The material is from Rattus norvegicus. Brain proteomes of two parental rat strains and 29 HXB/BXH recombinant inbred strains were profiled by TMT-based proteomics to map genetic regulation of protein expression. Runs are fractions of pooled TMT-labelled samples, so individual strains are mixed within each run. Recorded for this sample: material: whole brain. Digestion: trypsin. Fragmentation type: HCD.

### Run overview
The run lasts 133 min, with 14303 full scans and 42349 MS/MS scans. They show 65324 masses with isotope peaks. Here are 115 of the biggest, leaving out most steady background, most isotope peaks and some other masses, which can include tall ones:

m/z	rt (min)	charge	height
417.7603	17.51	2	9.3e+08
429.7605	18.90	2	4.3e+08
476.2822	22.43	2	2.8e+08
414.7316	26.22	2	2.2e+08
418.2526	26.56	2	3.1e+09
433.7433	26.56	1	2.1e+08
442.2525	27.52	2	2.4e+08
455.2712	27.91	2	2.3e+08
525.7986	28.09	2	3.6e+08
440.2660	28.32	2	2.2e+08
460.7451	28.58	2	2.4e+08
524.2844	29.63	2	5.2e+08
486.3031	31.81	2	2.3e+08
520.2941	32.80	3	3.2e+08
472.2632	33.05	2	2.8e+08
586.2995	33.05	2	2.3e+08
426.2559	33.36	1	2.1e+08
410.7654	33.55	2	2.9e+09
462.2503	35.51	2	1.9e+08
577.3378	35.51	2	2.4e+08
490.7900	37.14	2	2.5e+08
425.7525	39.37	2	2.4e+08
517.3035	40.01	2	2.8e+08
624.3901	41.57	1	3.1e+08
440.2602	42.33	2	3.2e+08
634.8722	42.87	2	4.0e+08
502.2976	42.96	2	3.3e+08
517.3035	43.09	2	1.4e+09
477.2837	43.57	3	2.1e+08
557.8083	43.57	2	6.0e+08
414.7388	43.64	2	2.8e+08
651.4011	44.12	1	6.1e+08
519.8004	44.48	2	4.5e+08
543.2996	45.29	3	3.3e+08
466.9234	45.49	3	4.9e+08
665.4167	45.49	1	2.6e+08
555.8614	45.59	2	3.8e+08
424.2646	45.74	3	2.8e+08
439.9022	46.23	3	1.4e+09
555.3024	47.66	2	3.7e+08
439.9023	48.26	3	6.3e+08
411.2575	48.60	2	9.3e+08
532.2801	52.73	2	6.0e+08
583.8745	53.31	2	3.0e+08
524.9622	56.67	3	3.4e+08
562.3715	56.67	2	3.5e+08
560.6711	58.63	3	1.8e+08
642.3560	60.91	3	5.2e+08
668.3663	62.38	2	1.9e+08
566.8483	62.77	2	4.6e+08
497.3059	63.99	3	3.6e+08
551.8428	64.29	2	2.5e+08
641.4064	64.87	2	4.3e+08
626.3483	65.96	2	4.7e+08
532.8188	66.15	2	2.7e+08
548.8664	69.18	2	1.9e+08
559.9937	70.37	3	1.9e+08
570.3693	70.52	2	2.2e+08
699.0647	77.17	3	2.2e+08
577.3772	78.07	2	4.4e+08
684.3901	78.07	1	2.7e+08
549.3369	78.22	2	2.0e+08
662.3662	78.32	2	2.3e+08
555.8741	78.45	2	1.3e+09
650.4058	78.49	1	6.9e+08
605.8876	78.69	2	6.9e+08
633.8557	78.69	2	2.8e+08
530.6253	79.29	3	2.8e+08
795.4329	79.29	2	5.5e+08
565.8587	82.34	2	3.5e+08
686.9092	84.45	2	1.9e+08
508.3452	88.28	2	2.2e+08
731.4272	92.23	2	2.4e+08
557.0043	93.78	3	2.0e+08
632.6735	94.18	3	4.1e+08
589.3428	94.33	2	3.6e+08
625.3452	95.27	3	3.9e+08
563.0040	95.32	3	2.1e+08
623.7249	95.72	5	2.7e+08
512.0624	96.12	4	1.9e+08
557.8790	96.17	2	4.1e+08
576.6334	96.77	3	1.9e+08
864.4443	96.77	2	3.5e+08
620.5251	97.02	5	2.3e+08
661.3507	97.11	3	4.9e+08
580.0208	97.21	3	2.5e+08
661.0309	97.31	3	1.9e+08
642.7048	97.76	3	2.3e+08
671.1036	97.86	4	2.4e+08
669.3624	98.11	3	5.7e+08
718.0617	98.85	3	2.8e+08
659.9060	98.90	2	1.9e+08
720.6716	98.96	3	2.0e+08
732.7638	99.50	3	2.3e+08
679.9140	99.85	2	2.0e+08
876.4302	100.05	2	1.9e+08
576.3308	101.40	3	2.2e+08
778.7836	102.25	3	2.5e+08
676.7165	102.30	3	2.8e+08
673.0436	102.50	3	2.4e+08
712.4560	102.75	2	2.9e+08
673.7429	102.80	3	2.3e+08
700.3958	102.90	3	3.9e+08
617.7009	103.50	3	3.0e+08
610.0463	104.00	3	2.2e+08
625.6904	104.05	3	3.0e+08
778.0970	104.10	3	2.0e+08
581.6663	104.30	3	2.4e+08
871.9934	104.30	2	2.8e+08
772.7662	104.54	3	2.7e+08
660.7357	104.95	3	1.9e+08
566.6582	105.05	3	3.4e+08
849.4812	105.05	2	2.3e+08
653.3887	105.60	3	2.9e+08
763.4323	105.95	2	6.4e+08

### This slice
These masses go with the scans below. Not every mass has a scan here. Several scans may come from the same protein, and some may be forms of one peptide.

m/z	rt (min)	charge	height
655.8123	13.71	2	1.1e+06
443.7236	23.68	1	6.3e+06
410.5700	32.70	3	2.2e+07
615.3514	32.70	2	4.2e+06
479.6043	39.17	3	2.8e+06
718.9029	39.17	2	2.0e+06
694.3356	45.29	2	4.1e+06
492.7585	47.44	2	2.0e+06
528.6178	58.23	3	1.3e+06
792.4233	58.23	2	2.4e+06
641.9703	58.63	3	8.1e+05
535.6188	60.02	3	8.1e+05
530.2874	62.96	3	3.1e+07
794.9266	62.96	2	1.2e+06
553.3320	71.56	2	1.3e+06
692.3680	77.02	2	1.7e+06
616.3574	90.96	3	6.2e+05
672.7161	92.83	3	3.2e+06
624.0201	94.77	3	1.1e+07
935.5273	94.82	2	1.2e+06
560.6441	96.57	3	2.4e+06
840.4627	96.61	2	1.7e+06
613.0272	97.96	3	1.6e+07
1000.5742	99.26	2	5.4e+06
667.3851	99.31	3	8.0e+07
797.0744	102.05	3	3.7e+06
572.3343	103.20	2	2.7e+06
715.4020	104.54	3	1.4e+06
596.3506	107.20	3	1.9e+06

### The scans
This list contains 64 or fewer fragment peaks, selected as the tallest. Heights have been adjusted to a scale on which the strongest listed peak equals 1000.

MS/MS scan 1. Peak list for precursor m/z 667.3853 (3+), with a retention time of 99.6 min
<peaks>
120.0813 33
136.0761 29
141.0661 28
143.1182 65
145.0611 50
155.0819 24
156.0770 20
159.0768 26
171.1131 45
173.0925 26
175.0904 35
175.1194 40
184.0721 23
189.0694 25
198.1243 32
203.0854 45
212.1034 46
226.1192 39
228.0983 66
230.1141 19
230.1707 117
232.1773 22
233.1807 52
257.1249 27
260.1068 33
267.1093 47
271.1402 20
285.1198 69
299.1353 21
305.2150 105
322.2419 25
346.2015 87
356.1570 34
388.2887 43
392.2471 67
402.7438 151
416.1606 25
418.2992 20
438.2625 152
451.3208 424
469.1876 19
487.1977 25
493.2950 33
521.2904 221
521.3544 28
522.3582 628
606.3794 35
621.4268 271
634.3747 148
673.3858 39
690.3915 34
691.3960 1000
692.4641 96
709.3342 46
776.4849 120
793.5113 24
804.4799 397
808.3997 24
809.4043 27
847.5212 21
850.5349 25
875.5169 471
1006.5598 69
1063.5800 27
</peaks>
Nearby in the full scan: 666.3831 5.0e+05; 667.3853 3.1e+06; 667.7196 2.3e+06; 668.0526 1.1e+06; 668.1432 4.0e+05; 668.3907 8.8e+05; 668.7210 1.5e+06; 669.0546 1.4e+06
Peak identities: b4 691.3960 | y2 522.3582 | b6 875.5169 | y1 451.3208 | b5 804.4799 | y3 621.4268 | b2 521.2904 | b3 634.3747 | y5-NH3 776.4849 | whole tag 305.2150 | y4 692.4641 | b7 1006.5598 | b1 392.2471 | int. IG-CO 143.1182 | int. GS 145.0611 | int. GTA-H2O 212.1034 | int. AM 203.0854 | int. IG 171.1131 | b4-H2O 673.3858 | int. AM-CO 175.0904 | a3 606.3794 | a2 493.2950 | int. AMG 260.1068 | int. GT-H2O 141.0661 | b8 1063.5800 | int. GT 159.0768 | int. TA 173.0925 | int. MG 189.0694 | y6 850.5349 | int. TA-H2O 155.0819 | y5 793.5113 | a6 847.5212 | int. GTA 230.1141
ID: (tmtpro)-SEIGIAMGSGTAVAK(tmtpro)
Confidence: confident, 99%
Not ruled out: n/a

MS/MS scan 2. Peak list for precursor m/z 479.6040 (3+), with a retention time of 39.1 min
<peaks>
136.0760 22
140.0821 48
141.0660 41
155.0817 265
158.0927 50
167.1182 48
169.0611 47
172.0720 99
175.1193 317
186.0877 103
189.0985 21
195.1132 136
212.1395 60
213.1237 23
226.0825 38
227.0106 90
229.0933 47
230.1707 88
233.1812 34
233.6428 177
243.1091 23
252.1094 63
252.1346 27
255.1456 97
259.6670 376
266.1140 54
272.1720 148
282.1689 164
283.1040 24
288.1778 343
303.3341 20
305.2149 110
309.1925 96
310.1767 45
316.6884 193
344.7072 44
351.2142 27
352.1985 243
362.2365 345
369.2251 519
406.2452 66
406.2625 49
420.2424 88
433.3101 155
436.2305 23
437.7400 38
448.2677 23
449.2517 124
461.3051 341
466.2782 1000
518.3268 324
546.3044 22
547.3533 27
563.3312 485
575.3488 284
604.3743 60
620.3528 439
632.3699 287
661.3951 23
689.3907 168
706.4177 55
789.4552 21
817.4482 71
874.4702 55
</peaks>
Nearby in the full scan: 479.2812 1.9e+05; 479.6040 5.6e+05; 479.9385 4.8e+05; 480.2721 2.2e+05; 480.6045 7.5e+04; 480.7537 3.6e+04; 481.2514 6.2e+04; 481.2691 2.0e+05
Peak identities: y4 466.2782 | y3 369.2251 | y5 563.3312 | y6 620.3528 | b1 362.2365 | b2 461.3051 | b3 518.3268 | y1 175.1193 | b5 632.3699 | b4 575.3488 | int. GP 155.0817 | y3-NH3 352.1985 | y4^2 233.6428 | b6 689.3907 | y5^2 282.1689 | a2 433.3101 | y2 272.1720 | int. PP 195.1132 | y4-NH3 449.2517 | whole tag 305.2149 | int. GQ 186.0877 | int. GGG 172.0720 | y2-NH3 255.1456 | b7 817.4482 | a5 604.3743 | b8 874.4702 | y1-NH3 158.0927 | int. PP-CO 167.1182 | int. GGGG 229.0933 | int. GPP 252.1346 | a4 547.3533 | y3-H2O 351.2142 | y4-H2O 448.2677 | a6 661.3951 | int. GGQ 243.1091 | y5-NH3 546.3044 | a7 789.4552
ID: (tmtpro)-GVGGGGQGPPPPR
Confidence: confident, 99%
Not ruled out: n/a

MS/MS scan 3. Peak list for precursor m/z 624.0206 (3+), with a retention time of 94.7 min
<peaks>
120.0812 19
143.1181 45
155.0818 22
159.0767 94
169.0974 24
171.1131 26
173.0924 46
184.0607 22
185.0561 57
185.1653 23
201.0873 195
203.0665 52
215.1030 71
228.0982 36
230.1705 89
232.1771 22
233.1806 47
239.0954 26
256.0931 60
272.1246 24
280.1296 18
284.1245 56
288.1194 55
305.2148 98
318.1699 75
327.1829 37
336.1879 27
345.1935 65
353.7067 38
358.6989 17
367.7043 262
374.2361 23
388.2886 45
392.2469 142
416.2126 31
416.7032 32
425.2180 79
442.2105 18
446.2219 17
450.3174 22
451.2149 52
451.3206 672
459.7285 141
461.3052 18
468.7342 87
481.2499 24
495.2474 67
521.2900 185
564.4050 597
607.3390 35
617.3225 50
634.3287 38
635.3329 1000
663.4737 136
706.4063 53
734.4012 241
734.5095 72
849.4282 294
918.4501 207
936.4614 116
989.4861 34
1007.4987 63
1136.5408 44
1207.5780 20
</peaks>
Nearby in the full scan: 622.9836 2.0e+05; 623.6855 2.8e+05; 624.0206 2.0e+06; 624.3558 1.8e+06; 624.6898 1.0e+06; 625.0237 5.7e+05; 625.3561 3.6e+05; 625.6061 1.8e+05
Peak identities: b3 635.3329 | y1 451.3206 | y2 564.4050 | b5 849.4282 | b4 734.4012 | b6-H2O 918.4501 | int. AE 201.0873 | b2 521.2900 | b1 392.2469 | y3 663.4737 | b6 936.4614 | whole tag 305.2148 | int. SA 159.0767 | y4 734.5095 | int. VD 215.1030 | b7 1007.4987 | int. DS-H2O 185.0561 | int. SAE 288.1194 | a4 706.4063 | int. DS 203.0665 | b3-H2O 617.3225 | int. AE-CO 173.0924 | int. AV-CO 143.1181 | b8 1136.5408 | a3 607.3390 | b7-H2O 989.4861 | int. AV 171.1131 | int. AEA 272.1246 | b9 1207.5780
ID: (tmtpro)-SENVDSAEAVLK(tmtpro)
Confidence: confident, 99%
Not ruled out: n/a

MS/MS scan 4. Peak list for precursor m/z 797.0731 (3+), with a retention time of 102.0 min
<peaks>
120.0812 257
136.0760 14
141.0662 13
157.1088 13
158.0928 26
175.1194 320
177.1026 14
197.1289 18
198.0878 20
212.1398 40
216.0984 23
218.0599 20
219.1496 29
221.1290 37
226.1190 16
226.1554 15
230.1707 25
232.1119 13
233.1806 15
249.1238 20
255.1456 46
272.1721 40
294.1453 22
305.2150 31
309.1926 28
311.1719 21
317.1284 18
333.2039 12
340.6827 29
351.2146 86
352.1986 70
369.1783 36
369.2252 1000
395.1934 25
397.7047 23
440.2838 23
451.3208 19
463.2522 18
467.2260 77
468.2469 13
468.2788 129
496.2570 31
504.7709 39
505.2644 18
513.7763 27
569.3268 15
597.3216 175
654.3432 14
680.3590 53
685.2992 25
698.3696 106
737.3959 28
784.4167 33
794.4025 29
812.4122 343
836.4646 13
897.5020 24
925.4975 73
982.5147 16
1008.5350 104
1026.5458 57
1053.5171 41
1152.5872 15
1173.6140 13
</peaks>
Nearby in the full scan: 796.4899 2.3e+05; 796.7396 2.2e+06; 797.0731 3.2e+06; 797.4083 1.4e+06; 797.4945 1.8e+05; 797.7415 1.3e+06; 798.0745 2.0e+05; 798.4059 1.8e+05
Peak identities: y3 369.2252 | b4 812.4122 | y1 175.1194 | Imm-F 120.0812 | b2 597.3216 | b1 468.2788 | b3 698.3696 | b6-H2O 1008.5350 | y3-H2O 351.2146 | y4-NH3 467.2260 | b5 925.4975 | y3-NH3 352.1986 | b6 1026.5458 | b3-H2O 680.3590 | y2-NH3 255.1456 | y10-CH4SO 1053.5171 | y2 272.1721 | int. TF-CO 221.1290 | a4 784.4167 | whole tag 305.2150 | b4-H2O 794.4025 | y7-CH4SO 737.3959 | y1-NH3 158.0928 | a5 897.5020 | int. TN 216.0984 | a1 440.2838 | int. GC(cam) 218.0599 | int. TF 249.1238 | int. TN-H2O 198.0878 | int. VGC(cam) 317.1284 | a2 569.3268 | y11-CH4SO 1152.5872 | Imm-Y 136.0760 | b7 1173.6140 | y8-CH4SO 836.4646 | y1-H2O 157.1088
ID: (tmtpro)-YETNLTFVGC(cam)VGM(ox)LDPPR
Confidence: fairly confident, 90%
Not ruled out: n/a

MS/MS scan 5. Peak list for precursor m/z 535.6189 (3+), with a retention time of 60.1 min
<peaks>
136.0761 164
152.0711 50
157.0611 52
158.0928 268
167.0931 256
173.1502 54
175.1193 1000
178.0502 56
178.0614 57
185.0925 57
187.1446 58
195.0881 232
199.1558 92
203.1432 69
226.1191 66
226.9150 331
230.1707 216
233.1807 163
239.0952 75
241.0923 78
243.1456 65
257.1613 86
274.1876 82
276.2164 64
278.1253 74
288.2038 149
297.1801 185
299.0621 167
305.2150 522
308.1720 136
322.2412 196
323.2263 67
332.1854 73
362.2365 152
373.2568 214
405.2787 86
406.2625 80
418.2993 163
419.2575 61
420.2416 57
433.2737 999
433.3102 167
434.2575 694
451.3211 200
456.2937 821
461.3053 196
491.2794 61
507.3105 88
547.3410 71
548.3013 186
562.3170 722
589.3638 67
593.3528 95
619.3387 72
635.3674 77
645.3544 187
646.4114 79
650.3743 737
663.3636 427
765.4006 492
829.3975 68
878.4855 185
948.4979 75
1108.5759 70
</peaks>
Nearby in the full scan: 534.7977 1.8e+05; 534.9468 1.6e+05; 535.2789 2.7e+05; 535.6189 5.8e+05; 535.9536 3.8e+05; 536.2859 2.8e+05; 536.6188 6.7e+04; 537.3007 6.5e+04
Peak identities: y1 175.1193 | b1 433.2737 | y4-CH4SO 456.2937 | y6-CH4SO 650.3743 | b2 562.3170 | whole tag 305.2150 | y7-CH4SO 765.4006 | b3 663.3636 | y1-NH3 158.0928 | y3 373.2568 | b3-H2O 645.3544 | y8-CH4SO 878.4855 | y5-CH4SO 593.3528 | a1 405.2787 | y2-NH3 257.1613 | y2 274.1876 | a3 635.3674 | b6 948.4979 | y10-CH4SO 1108.5759 | y7 829.3975
ID: (tmtpro)-QETLDGHM(ox)VVR
Confidence: confident, 99%
Not ruled out: n/a

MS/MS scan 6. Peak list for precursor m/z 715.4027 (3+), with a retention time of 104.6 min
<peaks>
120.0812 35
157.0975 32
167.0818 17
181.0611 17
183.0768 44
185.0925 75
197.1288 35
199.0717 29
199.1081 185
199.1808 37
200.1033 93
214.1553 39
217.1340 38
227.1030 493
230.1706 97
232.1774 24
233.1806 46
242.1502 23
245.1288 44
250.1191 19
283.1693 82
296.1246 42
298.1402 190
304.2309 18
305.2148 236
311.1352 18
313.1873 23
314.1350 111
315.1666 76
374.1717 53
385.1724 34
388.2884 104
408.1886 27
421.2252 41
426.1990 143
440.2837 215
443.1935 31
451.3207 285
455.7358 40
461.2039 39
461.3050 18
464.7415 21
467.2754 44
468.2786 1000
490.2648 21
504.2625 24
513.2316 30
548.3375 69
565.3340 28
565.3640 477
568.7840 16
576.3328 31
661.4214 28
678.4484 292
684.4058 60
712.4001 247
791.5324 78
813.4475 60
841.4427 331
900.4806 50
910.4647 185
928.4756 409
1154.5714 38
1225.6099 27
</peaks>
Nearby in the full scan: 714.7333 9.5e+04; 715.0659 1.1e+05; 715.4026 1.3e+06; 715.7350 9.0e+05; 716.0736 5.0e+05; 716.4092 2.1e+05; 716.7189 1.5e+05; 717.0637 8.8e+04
Peak identities: b1 468.2786 | int. PE 227.1030 | y2 565.3640 | b5 928.4756 | b4 841.4427 | y3 678.4484 | y1 451.3207 | b3 712.4001 | whole tag 305.2148 | a1 440.2837 | int. PEA 298.1402 | int. PE-CO 199.1081 | b5-H2O 910.4647 | int. PEAQ 426.1990 | int. ESP 314.1350 | int. AQ 200.1033 | y4 791.5324 | int. SP 185.0925 | y2-NH3 548.3375 | a3 684.4058 | a4 813.4475 | int. PFE 374.1717 | a5 900.4806 | int. PF 245.1288 | int. ESP-H2O 296.1246 | int. QL-CO 214.1553 | int. PFES 461.2039 | int. PF-CO 217.1340 | b7 1154.5714 | Imm-F 120.0812 | int. SPEA 385.1724 | int. SP-CO 157.0975 | b2 565.3340 | y3-NH3 661.4214 | b8 1225.6099 | int. QL 242.1502 | int. AQL 313.1873 | int. SP-H2O 167.0818
ID: (tmtpro)-YPFESPEAQLLNK(tmtpro)
Confidence: confident, 99%
Not ruled out: n/a

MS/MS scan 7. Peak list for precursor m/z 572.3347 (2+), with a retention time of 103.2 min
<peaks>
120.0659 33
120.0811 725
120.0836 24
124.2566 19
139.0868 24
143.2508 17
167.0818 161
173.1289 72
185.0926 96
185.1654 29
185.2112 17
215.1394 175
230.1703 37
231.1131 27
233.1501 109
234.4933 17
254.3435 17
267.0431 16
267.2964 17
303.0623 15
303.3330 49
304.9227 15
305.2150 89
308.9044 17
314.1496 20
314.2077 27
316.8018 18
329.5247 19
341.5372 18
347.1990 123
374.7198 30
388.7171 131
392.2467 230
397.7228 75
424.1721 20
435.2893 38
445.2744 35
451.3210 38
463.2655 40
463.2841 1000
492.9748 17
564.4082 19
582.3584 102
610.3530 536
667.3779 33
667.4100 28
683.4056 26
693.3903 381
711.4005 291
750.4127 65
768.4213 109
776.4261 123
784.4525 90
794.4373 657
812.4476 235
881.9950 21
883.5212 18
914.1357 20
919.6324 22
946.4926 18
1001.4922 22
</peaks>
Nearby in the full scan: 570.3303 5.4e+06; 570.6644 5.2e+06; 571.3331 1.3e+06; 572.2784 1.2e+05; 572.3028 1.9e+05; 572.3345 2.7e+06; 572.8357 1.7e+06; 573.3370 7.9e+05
Peak identities: b2 463.2841 | y5 610.3530 | y2-H2O 215.1394 | y2 233.1501 | y7 768.4213 | whole tag 305.2150 | y7-H2O 750.4127 | a2 435.2893 | b2-H2O 445.2744 | y1 120.0659
ID: (tmtpro)-ASAYITLT
Confidence: tentative, 40%
Not ruled out: something unlisted (tentative, 60%)

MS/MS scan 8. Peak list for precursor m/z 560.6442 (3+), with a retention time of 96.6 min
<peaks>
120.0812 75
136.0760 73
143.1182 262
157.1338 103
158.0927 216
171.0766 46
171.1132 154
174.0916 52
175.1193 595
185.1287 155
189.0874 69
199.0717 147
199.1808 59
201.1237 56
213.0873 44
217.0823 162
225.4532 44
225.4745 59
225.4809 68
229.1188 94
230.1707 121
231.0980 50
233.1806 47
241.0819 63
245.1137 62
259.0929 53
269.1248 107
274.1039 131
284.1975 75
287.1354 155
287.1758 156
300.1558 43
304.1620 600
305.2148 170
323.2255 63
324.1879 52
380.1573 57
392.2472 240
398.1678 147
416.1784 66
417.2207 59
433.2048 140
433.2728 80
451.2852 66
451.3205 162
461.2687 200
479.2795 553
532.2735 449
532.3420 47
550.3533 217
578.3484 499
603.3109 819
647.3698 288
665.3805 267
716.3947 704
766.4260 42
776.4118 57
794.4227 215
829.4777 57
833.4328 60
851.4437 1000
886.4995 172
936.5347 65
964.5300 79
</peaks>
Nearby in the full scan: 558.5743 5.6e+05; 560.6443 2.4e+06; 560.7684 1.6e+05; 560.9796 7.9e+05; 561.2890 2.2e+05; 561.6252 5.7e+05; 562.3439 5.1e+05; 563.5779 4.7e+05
Peak identities: b6 851.4437 | y5 603.3109 | y6 716.3947 | y2 304.1620 | y1 175.1193 | b2 479.2795 | b3 578.3484 | y4 532.2735 | b4-H2O 647.3698 | b4 665.3805 | int. GI-CO 143.1182 | b1 392.2472 | a3 550.3533 | y1-NH3 158.0927 | b5 794.4227 | b2-H2O 461.2687 | y8 886.4995 | whole tag 305.2148 | int. SE 217.0823 | y2-NH3 287.1354 | int. LA 185.1287 | int. GI 171.1132 | int. SE-H2O 199.0717 | y3 433.2048 | int. SEG 274.1039 | int. LA-CO 157.1338 | int. VE 229.1188 | b7 964.5300 | int. GIL 284.1975 | int. SE-CO 189.0874 | a2 451.2852 | y3-NH3 416.1784 | a7 936.5347 | int. EE-H2O 241.0819 | b6-H2O 833.4328 | y7 829.4777 | b5-H2O 776.4118 | int. VE-CO 201.1237 | int. EE 259.0929 | int. EE-CO 231.0980 | int. EGI 300.1558 | a5 766.4260
ID: (tmtpro)-SSVSEGILAVEER
Confidence: confident, 99%
Not ruled out: n/a

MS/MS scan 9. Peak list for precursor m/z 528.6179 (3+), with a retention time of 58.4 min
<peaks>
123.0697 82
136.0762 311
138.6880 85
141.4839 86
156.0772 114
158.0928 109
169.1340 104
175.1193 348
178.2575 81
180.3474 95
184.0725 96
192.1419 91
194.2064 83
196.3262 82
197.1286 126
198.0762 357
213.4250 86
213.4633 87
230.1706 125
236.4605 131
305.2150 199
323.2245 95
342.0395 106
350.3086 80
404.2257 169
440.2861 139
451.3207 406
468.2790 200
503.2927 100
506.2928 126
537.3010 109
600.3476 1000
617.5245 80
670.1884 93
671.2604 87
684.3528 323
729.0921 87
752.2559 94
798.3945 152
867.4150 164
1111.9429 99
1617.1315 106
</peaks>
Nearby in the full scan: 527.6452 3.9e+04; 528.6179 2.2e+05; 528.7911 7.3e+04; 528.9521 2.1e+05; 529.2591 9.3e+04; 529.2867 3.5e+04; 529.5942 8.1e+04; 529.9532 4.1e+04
Peak identities: y5 600.3476 | y1 175.1193 | b3 684.3528 | Imm-Y 136.0762 | b1 468.2790 | whole tag 305.2150 | y3 404.2257 | b5-H2O 867.4150 | b4 798.3945 | a1 440.2861 | int. VP 197.1286 | y1-NH3 158.0928 | b2-H2O 537.3010 | int. VP-CO 169.1340 | y4 503.2927
ID: (tmtpro)-YSENSVPVTQR
Confidence: confident, 99%
Not ruled out: n/a

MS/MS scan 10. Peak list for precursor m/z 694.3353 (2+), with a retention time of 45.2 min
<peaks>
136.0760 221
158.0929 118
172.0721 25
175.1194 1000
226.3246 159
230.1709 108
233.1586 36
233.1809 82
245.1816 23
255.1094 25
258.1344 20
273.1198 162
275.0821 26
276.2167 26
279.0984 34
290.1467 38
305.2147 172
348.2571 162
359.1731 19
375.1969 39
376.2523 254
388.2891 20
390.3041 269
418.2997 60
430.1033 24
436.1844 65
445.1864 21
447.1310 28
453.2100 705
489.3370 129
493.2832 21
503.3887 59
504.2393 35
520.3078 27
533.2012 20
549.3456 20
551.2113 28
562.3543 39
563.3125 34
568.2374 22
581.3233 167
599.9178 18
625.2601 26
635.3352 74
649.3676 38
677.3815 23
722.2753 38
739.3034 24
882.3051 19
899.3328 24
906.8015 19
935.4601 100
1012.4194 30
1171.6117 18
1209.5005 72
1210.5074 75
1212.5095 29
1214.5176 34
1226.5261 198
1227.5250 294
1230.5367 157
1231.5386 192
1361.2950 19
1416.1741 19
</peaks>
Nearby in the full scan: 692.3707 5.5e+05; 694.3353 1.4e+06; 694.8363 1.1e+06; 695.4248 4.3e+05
Peak identities: y1 175.1194 | y3 453.2100 | b1 376.2523 | Imm-Y 136.0760 | whole tag 305.2147 | a1 348.2571 | y2-NH3 273.1198 | b2 489.3370 | y1-NH3 158.0929 | b6 935.4601 | y3-NH3 436.1844 | y2 290.1467 | y6-NH3 722.2753 | b3 649.3676 | int. DY 279.0984 | y8 1012.4194 | y4-NH3 551.2113 | int. C(cam)NGD 447.1310 | y5 625.2601 | int. C(cam)N 275.0821 | int. NG 172.0721 | y6 739.3034 | y7 899.3328 | y4 568.2374 | int. LC(cam)NG 445.1864 | y7-NH3 882.3051
ID: (tmtpro)-ALC(cam)NGDYDR
Confidence: confident, 99%
Not ruled out: n/a

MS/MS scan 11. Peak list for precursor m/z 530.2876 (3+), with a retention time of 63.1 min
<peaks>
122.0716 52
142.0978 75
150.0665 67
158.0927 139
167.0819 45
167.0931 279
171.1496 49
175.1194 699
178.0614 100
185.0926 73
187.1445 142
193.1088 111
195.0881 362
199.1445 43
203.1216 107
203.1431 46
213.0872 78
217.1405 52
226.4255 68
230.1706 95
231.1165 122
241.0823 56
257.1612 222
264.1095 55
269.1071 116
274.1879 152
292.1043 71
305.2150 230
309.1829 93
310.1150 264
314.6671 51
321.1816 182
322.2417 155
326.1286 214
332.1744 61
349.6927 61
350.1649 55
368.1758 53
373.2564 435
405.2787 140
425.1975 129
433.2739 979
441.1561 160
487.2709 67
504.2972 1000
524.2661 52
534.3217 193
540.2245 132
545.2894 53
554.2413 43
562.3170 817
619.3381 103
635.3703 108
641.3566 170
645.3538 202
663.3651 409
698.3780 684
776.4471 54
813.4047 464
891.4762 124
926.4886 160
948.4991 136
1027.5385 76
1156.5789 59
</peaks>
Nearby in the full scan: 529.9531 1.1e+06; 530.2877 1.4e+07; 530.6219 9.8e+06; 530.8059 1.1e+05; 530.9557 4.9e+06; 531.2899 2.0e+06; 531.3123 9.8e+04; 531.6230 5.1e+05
Against scan 5, the neutral mass is about 15.99 Da lighter. Recurring here: scan 5's b1, b2, b3, b6, y1, y2 and y3. Moved by the same mass: scan 5's y7 to 813.4047.
Peak identities: y4 504.2972 | b1 433.2739 | b2 562.3170 | y1 175.1194 | y6 698.3780 | y7 813.4047 | y3 373.2564 | b3 663.3651 | int. GH 195.0881 | int. GH-CO 167.0931 | int. DGH 310.1150 | whole tag 305.2150 | y2-NH3 257.1612 | int. GHM 326.1286 | b3-H2O 645.3538 | a2 534.3217 | y5^2 321.1816 | y5 641.3566 | int. DGHM 441.1561 | y8 926.4886 | y2 274.1879 | a1 405.2787 | y1-NH3 158.0927 | b6 948.4991 | int. GHMV 425.1975 | b5 891.4762 | int. MV 231.1165 | int. HM 269.1071 | a3 635.3703 | int. MV-CO 203.1216 | y9 1027.5385 | y4-NH3 487.2709 | y6^2 349.6927 | y10 1156.5789 | b4 776.4471 | int. HMV 368.1758 | b2-NH3 545.2894 | int. VV-CO 171.1496 | int. VV 199.1445
ID: (tmtpro)-QETLDGHMVVR
Confidence: confident, 99%
Not ruled out: n/a

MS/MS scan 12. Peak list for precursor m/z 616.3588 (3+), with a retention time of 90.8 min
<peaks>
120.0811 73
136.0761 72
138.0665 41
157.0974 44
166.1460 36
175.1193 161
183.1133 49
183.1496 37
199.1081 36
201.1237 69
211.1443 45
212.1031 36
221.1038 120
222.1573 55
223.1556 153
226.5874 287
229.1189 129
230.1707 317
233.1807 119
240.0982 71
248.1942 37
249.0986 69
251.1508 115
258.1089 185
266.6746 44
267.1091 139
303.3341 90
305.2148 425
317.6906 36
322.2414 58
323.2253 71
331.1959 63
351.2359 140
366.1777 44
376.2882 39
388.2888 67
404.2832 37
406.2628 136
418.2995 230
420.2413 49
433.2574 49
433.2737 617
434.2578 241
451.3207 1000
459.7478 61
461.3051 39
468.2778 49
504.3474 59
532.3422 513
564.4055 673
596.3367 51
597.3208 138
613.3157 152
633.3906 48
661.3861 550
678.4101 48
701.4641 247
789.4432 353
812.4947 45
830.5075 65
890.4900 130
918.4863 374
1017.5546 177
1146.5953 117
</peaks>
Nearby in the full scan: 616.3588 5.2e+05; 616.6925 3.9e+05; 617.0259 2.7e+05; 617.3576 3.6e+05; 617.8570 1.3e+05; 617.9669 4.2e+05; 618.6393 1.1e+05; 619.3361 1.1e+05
Peak identities: y1 451.3207 | y2 564.4055 | b1 433.2737 | b3 661.3861 | b2 532.3422 | whole tag 305.2148 | b5 918.4863 | b4 789.4432 | y3 701.4641 | int. EQ 258.1089 | b6 1017.5546 | int. HL-CO 223.1556 | y3^2 351.2359 | int. EH 267.1091 | a5 890.4900 | int. VE 229.1189 | b7 1146.5953 | int. HL 251.1508 | int. EQ-H2O 240.0982 | int. EH-H2O 249.0986 | int. VE-CO 201.1237 | y4 830.5075 | a2 504.3474 | a3 633.3906 | y4-H2O 812.4947 | int. VEH 366.1777
ID: (tmtpro)-QVEQEVEHLK(tmtpro)
Confidence: confident, 99%
Not ruled out: n/a

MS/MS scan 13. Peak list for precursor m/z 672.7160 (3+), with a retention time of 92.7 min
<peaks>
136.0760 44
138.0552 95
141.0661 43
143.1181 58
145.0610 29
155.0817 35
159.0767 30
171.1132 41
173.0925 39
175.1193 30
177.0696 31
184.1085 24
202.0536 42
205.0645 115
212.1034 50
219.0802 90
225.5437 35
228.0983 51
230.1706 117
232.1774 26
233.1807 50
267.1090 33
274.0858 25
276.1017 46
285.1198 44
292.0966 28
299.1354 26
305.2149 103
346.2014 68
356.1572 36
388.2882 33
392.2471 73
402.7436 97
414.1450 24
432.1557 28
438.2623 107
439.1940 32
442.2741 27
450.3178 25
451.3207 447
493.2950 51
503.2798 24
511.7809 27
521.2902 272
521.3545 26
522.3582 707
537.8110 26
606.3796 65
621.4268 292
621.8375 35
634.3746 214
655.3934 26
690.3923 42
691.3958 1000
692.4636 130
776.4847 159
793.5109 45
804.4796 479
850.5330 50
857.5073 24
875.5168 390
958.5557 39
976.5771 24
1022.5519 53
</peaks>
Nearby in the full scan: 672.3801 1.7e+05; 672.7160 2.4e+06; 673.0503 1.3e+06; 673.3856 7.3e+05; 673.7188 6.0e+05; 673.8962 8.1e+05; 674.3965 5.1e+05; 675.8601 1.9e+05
Against scan 1, the neutral mass is about 15.99 Da heavier. Recurring here: that scan's b5, b6, y1, y2, y3, y4, y5 and y6. Moved by the same mass: that scan's b7 to 1022.5519.
Peak identities: b4 691.3958 | y2 522.3582 | b5 804.4796 | y1 451.3207 | b6 875.5168 | y3 621.4268 | b2 521.2902 | b3 634.3746 | y5-NH3 776.4847 | y4 692.4636 | int. M(ox)G 205.0645 | whole tag 305.2149 | int. AM(ox) 219.0802 | b1 392.2471 | a3 606.3796 | int. IG-CO 143.1181 | b7 1022.5519 | a2 493.2950 | y6 850.5330 | int. AM(ox)G 276.1017 | y5 793.5109 | int. GT-H2O 141.0661 | int. IG 171.1132 | b7-CH4SO 958.5557 | int. TA 173.0925 | int. TA-H2O 155.0817 | int. M(ox)G-CO 177.0696 | int. GT 159.0767 | int. GS 145.0610 | int. M(ox)GS 292.0966 | int. M(ox)GS-H2O 274.0858 | b6-H2O 857.5073 | y8-H2O 976.5771 | b2-H2O 503.2798
ID: (tmtpro)-SEIGIAM(ox)GSGTAVAK(tmtpro)
Confidence: confident, 99%
Not ruled out: n/a

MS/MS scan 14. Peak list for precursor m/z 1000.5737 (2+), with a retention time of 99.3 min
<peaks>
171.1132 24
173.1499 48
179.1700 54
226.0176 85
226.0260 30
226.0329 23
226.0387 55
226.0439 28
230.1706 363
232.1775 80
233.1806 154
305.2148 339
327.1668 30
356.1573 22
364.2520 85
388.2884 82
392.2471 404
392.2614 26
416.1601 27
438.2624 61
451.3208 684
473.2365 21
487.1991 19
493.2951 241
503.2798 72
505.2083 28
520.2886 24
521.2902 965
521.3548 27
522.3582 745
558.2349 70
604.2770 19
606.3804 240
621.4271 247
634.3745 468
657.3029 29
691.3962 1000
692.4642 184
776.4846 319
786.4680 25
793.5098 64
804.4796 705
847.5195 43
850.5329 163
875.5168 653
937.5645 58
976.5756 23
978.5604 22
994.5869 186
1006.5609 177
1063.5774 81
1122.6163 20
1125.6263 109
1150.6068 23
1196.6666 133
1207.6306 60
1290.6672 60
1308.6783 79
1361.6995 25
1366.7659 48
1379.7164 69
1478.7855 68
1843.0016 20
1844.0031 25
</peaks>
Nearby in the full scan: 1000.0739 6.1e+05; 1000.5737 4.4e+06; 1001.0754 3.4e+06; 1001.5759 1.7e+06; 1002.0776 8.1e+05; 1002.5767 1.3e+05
Same neutral mass as scan 1, in a different charge state and at about the same time. Recurring here: scan 1's b7, b8, y1, y2, y3, y4, y5 and y6.
Peak identities: b4 691.3962 | b2 521.2902 | y2 522.3582 | b5 804.4796 | y1 451.3208 | b6 875.5168 | b3 634.3745 | b1 392.2471 | whole tag 305.2148 | y5-NH3 776.4846 | y3 621.4271 | a2 493.2951 | a3 606.3804 | y8 994.5869 | y4 692.4642 | b7 1006.5609 | y6 850.5329 | y10 1196.6666 | y9 1125.6263 | a1 364.2520 | b8 1063.5774 | b11 1308.6783 | b2-H2O 503.2798 | b12 1379.7164 | b13 1478.7855 | y5 793.5098 | b10 1207.6306 | b11-H2O 1290.6672 | y7 937.5645 | y12 1366.7659 | a6 847.5195 | b5-H2O 786.4680 | b12-H2O 1361.6995 | int. IG 171.1132 | b9 1150.6068 | y8-H2O 976.5756 | a7 978.5604 | a9 1122.6163
ID: (tmtpro)-SEIGIAMGSGTAVAK(tmtpro)
Confidence: confident, 99%
Not ruled out: n/a

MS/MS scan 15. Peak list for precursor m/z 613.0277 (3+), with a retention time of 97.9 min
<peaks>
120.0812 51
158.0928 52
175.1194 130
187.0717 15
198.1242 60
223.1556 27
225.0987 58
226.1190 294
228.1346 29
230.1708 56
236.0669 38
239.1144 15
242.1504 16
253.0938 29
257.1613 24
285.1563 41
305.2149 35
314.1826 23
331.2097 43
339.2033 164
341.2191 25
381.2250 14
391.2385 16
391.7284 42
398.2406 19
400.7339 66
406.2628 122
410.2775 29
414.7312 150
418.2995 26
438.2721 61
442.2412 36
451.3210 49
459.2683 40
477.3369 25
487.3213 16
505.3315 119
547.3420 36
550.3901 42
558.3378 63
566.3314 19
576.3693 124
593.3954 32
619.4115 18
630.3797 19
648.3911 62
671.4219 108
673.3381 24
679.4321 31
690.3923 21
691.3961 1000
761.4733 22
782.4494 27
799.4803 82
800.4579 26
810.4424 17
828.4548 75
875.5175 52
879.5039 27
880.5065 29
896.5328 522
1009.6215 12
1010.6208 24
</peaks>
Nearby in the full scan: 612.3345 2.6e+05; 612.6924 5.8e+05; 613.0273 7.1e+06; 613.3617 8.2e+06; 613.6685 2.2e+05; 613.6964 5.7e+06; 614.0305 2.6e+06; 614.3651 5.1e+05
Peak identities: b4 691.3961 | y8 896.5328 | int. PQ 226.1190 | int. IPQ 339.2033 | b5^2 414.7312 | y1 175.1194 | b3 576.3693 | b1 406.2628 | b2 505.3315 | y6 671.4219 | y7 799.4803 | b5 828.4548 | y5 558.3378 | int. PQLV 438.2721 | int. PQ-CO 198.1242 | int. DH-CO 225.0987 | y1-NH3 158.0928 | y3 331.2097 | y7-NH3^2 391.7284 | int. VQG 285.1563 | y4 459.2683 | y4-NH3 442.2412 | whole tag 305.2149 | int. VQ 228.1346 | int. DH 253.0938 | y8-NH3 iso1 880.5065 | y8-NH3 879.5039 | b12^2 782.4494 | a5 800.4579 | int. QLV 341.2191 | a2 477.3369 | y2-NH3 257.1613 | y3-NH3 314.1826 | int. PQLVQ 566.3314 | int. LVQG 398.2406 | b5-H2O 810.4424 | int. QL 242.1504 | b2-H2O 487.3213 | int. AD 187.0717 | y9 1009.6215
ID: (tmtpro)-TVADHIPQLVQGVR
Confidence: confident, 99%
Not ruled out: n/a

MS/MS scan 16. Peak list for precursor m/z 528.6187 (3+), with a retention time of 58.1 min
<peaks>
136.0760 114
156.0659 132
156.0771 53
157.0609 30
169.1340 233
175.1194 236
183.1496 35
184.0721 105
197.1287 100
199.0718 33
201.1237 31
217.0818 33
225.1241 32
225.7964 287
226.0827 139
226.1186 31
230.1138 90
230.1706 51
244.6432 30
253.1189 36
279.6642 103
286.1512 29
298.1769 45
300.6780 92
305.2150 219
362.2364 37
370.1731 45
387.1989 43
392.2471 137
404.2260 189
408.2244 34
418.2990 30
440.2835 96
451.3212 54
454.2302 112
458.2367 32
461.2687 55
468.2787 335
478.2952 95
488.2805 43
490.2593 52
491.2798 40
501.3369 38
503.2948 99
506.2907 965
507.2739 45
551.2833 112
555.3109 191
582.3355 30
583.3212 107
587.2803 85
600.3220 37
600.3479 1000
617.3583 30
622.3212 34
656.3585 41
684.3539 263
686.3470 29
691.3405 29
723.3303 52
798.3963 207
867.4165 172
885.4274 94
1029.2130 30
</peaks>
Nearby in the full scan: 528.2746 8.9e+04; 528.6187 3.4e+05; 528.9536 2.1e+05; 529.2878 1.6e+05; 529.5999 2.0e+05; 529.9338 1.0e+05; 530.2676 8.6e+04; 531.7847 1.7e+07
The same precursor as scan 9 and at about the same time. The peaks in common include that scan's b1, b3, b4, y1, y3, y4 and y5.
Peak identities: y5 600.3479 | b1 468.2787 | b3 684.3539 | y1 175.1194 | int. VP-CO 169.1340 | whole tag 305.2150 | b4 798.3963 | b2 555.3109 | y3 404.2260 | b5-H2O 867.4165 | Imm-Y 136.0760 | y5-NH3 583.3212 | int. VP 197.1287 | y4 503.2948 | a1 440.2835 | b5 885.4274 | y5^2 300.6780 | int. TQ 230.1138 | int. PVT 298.1769 | y3-NH3 387.1989 | a3 656.3585 | int. SE 217.0818 | int. SE-H2O 199.0718 | int. VT 201.1237 | y5-H2O 582.3355 | y2-NH3 286.1512
ID: (tmtpro)-YSENSVPVTQR
Confidence: confident, 99%
Not ruled out: n/a

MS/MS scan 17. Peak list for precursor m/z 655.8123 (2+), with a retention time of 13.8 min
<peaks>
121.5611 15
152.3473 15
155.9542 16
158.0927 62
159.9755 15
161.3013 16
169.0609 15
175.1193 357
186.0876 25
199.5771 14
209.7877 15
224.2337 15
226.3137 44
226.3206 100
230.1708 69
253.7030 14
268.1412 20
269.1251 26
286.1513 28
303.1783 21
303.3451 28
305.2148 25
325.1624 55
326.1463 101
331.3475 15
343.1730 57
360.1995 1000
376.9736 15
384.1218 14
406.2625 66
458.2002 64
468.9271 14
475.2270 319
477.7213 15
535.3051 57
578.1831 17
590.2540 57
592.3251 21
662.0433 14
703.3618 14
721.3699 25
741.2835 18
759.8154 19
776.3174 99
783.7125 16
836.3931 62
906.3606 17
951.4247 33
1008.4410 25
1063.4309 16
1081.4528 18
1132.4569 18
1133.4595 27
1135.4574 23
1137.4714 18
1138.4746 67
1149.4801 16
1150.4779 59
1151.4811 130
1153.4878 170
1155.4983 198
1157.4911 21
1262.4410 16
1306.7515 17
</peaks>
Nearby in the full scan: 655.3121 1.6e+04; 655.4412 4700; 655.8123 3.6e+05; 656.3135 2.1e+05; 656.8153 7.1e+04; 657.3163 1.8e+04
Peak identities: y3 360.1995 | y1 175.1193 | y4 475.2270 | y7 776.3174 | b1 406.2625 | y4-NH3 458.2002 | y1-NH3 158.0927 | b5 836.3931 | y5 590.2540 | b2 535.3051 | y3-NH3 343.1730 | b6 951.4247 | y2-NH3 286.1513 | b4 721.3699 | whole tag 305.2148 | int. GQ 186.0876 | b7 1008.4410 | b3 592.3251 | y2 303.1783 | b4-H2O 703.3618
ID: (tmtpro)-TEGEDDGQR
Confidence: confident, 99%
Not ruled out: n/a

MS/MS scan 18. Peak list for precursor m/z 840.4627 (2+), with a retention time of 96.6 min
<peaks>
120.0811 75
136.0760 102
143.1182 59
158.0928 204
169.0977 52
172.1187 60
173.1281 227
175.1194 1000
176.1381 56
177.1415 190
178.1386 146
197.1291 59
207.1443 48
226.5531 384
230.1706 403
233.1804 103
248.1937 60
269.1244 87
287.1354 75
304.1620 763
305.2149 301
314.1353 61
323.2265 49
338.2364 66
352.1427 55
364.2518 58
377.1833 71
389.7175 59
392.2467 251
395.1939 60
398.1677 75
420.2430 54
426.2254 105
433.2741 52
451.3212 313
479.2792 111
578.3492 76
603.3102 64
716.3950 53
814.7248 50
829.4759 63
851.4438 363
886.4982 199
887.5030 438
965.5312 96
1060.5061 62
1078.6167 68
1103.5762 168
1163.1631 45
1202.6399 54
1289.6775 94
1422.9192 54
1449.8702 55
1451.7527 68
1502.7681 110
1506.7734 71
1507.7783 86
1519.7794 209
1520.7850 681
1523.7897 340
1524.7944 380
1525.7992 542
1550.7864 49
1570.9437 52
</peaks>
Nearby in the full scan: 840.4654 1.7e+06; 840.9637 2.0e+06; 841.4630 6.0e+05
Same neutral mass as scan 8, at another charge and at about the same time. The peaks in common include scan 8's b3, b6, y1, y2, y5, y6, y7 and y8.
Peak identities: y1 175.1194 | y2 304.1620 | b6 851.4438 | whole tag 305.2149 | b1 392.2467 | y1-NH3 158.0928 | y8 886.4982 | b2 479.2792 | b3 578.3492 | y2-NH3 287.1354 | y5 603.3102 | y7 829.4759 | a1 364.2518 | y6 716.3950
ID: (tmtpro)-SSVSEGILAVEER
Confidence: confident, 99%
Not ruled out: n/a

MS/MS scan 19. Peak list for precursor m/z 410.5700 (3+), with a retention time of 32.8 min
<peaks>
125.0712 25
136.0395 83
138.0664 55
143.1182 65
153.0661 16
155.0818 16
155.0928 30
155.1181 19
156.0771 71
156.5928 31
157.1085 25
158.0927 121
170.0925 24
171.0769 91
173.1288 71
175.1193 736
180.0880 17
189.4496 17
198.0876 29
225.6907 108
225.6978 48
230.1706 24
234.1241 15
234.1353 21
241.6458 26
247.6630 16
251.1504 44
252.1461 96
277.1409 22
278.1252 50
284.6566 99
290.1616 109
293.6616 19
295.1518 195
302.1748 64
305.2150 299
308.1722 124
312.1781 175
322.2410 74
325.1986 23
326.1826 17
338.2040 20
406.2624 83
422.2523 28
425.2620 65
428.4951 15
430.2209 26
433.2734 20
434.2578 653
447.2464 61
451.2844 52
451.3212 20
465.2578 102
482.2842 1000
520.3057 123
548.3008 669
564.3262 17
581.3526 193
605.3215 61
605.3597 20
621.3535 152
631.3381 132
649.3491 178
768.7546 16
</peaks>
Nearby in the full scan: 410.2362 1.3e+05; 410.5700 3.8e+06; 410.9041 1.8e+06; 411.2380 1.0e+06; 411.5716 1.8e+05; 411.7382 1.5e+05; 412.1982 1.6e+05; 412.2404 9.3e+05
Peak identities: y4 482.2842 | y1 175.1193 | b2 548.3008 | b1 434.2578 | whole tag 305.2150 | y2-NH3 295.1518 | y5 581.3526 | b3 649.3491 | y2 312.1781 | a3 621.3535 | b3-H2O 631.3381 | int. GLH 308.1722 | a2 520.3057 | y1-NH3 158.0927 | y4-NH3 465.2578 | a1 406.2624 | y3 425.2620 | int. LH 251.1504 | y2^2 156.5928 | y4^2 241.6458 | y1-H2O 157.1085 | y5-NH3 564.3262
ID: (tmtpro)-ENTVGLHR
Confidence: confident, 99%
Not ruled out: n/a

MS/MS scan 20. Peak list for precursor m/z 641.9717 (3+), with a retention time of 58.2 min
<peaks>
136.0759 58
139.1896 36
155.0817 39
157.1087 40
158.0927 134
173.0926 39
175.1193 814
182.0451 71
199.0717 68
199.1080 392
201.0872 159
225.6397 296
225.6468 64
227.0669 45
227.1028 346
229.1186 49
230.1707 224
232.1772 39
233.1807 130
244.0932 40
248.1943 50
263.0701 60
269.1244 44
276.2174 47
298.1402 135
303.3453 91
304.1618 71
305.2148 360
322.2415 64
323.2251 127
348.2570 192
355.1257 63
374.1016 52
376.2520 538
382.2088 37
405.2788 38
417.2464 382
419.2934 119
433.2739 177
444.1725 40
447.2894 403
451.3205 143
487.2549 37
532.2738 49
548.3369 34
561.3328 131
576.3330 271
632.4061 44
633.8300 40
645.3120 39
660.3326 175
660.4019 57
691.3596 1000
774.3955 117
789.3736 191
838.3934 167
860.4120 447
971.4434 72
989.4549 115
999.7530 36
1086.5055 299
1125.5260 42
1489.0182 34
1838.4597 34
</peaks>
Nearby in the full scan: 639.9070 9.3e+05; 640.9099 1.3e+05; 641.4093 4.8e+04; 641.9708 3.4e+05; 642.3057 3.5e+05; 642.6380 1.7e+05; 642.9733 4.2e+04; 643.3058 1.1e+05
Peak identities: b4 691.3596 | y1 175.1193 | b1 376.2520 | y7 860.4120 | b2 447.2894 | int. PE-CO 199.1080 | y3 417.2464 | whole tag 305.2148 | int. PE 227.1028 | y9 1086.5055 | b3 576.3330 | a1 348.2570 | y6 789.3736 | y5 660.3326 | b5 838.3934 | int. AE 201.0872 | int. PEA 298.1402 | y1-NH3 158.0927 | a2 419.2934 | b5-CH4SO 774.3955 | y8 989.4549 | y8-H2O 971.4434 | y2 304.1618 | int. DM(ox) 263.0701 | y4 532.2738 | int. DL 229.1186 | int. QD 244.0932 | y1-H2O 157.1087 | int. AEQD 444.1725 | int. AE-CO 173.0926 | a3 548.3369
ID: (tmtpro)-AAEDM(ox)PEAEQDLER
Confidence: confident, 99%
Not ruled out: n/a

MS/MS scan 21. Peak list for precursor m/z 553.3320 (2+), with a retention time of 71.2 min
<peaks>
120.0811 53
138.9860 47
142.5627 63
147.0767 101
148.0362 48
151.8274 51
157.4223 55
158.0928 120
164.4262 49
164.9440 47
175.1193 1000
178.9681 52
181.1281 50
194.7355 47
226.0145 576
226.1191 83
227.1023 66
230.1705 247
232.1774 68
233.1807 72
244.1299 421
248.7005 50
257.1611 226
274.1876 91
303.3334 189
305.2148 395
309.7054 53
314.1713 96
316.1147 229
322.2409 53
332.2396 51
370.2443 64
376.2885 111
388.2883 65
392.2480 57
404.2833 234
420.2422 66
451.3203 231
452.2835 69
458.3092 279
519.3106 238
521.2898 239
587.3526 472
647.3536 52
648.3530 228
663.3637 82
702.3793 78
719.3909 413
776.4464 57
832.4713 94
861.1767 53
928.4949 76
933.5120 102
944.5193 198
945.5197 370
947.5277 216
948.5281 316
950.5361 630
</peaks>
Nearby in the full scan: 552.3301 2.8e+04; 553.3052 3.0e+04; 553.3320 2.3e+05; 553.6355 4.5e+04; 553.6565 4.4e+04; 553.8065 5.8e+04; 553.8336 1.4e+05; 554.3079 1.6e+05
Peak identities: y1 175.1193 | y5 587.3526 | b4 719.3909 | whole tag 305.2148 | y4 458.3092 | b2 519.3106 | b1 404.2833 | int. DEA 316.1147 | b3 648.3530 | y2-NH3 257.1611 | y1-NH3 158.0928 | a1 376.2885 | int. EAL 314.1713 | b5 832.4713 | y2 274.1876 | y6 702.3793 | y3-NH3 370.2443
ID: (tmtpro)-VDEALVR
Confidence: confident, 98%
Not ruled out: n/a

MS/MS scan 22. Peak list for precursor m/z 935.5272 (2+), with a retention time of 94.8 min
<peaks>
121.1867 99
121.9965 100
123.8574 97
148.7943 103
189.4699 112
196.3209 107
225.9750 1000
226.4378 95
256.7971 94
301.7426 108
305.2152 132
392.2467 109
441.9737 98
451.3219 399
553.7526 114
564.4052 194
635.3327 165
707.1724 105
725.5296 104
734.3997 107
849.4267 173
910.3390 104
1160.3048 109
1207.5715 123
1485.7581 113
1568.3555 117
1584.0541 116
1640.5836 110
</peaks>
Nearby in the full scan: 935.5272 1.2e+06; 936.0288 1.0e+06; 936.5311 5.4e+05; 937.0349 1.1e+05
Same neutral mass as scan 3, at another charge and at about the same time. The peaks in common include that scan's b1, b3, b4, b5, b9, y1 and y2.
Peak identities: y1 451.3219 | y2 564.4052 | b5 849.4267 | b3 635.3327 | whole tag 305.2152 | b9 1207.5715 | b1 392.2467 | b4 734.3997
ID: (tmtpro)-SENVDSAEAVLK(tmtpro)
Confidence: confident, 99%
Not ruled out: n/a

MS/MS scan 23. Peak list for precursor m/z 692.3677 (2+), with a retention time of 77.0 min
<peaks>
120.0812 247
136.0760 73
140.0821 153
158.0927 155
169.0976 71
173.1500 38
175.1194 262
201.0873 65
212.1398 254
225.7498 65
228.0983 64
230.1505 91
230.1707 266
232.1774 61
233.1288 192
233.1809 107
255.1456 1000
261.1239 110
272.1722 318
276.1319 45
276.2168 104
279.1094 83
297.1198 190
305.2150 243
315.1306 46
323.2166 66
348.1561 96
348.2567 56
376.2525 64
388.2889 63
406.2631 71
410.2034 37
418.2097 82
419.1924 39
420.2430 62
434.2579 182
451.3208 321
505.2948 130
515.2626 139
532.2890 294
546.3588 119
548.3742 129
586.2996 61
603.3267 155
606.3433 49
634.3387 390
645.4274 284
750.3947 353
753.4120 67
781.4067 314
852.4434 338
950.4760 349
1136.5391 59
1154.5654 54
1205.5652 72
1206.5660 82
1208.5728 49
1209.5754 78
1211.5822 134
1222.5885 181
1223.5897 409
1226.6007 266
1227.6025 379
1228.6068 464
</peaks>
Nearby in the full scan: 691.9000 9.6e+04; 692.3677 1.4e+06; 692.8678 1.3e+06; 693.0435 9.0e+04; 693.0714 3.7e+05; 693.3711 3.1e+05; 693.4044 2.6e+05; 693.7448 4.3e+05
Peak identities: y2-NH3 255.1456 | b3 634.3387 | y6 750.3947 | y8 950.4760 | b5 852.4434 | y2 272.1722 | b4 781.4067 | y4 532.2890 | y1 175.1194 | Imm-F 120.0812 | whole tag 305.2150 | int. PY-CO 233.1288 | b1 434.2579 | y1-NH3 158.0927 | y5 603.3267 | y4-NH3 515.2626 | b2 505.2948 | int. PY 261.1239 | int. AEF 348.1561 | y3-NH3 418.2097 | Imm-Y 136.0760 | int. AP 169.0976 | a1 406.2631 | a4 753.4120 | int. AE 201.0873 | y5-NH3 586.2996 | a3 606.3433 | int. AEFA 419.1924
ID: (tmtpro)-EAEFAPYPR
Confidence: confident, 99%
Not ruled out: n/a

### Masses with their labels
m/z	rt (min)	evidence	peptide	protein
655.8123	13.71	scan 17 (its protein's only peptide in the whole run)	(tmtpro)-TEGEDDGQR	Pkia (rests on one peptide)
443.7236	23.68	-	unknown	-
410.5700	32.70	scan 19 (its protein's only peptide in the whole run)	(tmtpro)-ENTVGLHR	Pmpca (rests on one peptide)
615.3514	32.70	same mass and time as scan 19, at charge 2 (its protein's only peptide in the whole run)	(tmtpro)-ENTVGLHR	Pmpca (rests on one peptide)
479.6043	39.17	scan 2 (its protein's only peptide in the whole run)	(tmtpro)-GVGGGGQGPPPPR	Prrc2a (rests on one peptide)
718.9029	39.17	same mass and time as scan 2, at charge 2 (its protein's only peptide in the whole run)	(tmtpro)-GVGGGGQGPPPPR	Prrc2a (rests on one peptide)
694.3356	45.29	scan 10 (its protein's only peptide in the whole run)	(tmtpro)-ALC(cam)NGDYDR	Cpne9 (rests on one peptide)
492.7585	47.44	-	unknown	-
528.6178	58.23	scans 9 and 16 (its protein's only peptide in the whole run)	(tmtpro)-YSENSVPVTQR	Smim26 (rests on one peptide)
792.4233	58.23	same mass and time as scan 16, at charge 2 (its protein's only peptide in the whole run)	(tmtpro)-YSENSVPVTQR	Smim26 (rests on one peptide)
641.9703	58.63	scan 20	(tmtpro)-AAEDM(ox)PEAEQDLER	Apba1
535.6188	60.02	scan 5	(tmtpro)-QETLDGHM(ox)VVR	Ncam1
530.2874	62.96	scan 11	(tmtpro)-QETLDGHMVVR	Ncam1
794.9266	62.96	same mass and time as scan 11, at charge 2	(tmtpro)-QETLDGHMVVR	Ncam1
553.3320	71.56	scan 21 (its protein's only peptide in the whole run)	(tmtpro)-VDEALVR	Med13l (rests on one peptide)
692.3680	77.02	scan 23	(tmtpro)-EAEFAPYPR	Apba1
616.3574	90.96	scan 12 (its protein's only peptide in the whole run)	(tmtpro)-QVEQEVEHLK(tmtpro)	Optn (rests on one peptide)
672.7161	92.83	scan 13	(tmtpro)-SEIGIAM(ox)GSGTAVAK(tmtpro)	Atp2a2
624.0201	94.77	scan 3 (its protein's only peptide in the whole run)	(tmtpro)-SENVDSAEAVLK(tmtpro)	Cntnap4 (rests on one peptide)
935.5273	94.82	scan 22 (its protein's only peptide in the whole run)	(tmtpro)-SENVDSAEAVLK(tmtpro)	Cntnap4 (rests on one peptide)
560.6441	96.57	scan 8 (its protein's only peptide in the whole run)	(tmtpro)-SSVSEGILAVEER	Cog2 (rests on one peptide)
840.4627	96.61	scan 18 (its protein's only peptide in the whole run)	(tmtpro)-SSVSEGILAVEER	Cog2 (rests on one peptide)
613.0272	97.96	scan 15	(tmtpro)-TVADHIPQLVQGVR	Tln2
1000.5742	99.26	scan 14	(tmtpro)-SEIGIAMGSGTAVAK(tmtpro)	Atp2a2
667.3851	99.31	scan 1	(tmtpro)-SEIGIAMGSGTAVAK(tmtpro)	Atp2a2
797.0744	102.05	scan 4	(tmtpro)-YETNLTFVGC(cam)VGM(ox)LDPPR	Atp2a2
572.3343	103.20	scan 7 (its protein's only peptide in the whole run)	(tmtpro)-ASAYITLT (only a guess)	Dpf1, if the peptide is right (rests on one peptide)
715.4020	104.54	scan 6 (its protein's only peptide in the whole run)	(tmtpro)-YPFESPEAQLLNK(tmtpro)	Rrm1 (rests on one peptide)
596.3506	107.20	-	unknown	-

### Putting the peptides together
- Scans 1, 4, 13 and 14: 2 peptides of Sarcoplasmic/endoplasmic reticulum calcium ATPase 2 (Atp2a2, P11507). These scans cover residues 586-603 and 713-727 of its 1043 residues.
- Scans 20 and 23: 2 peptides of Amyloid-beta A4 precursor protein-binding family A member 1 (Apba1, O35430). These scans cover residues 253-261 and 290-303 of its 839 residues.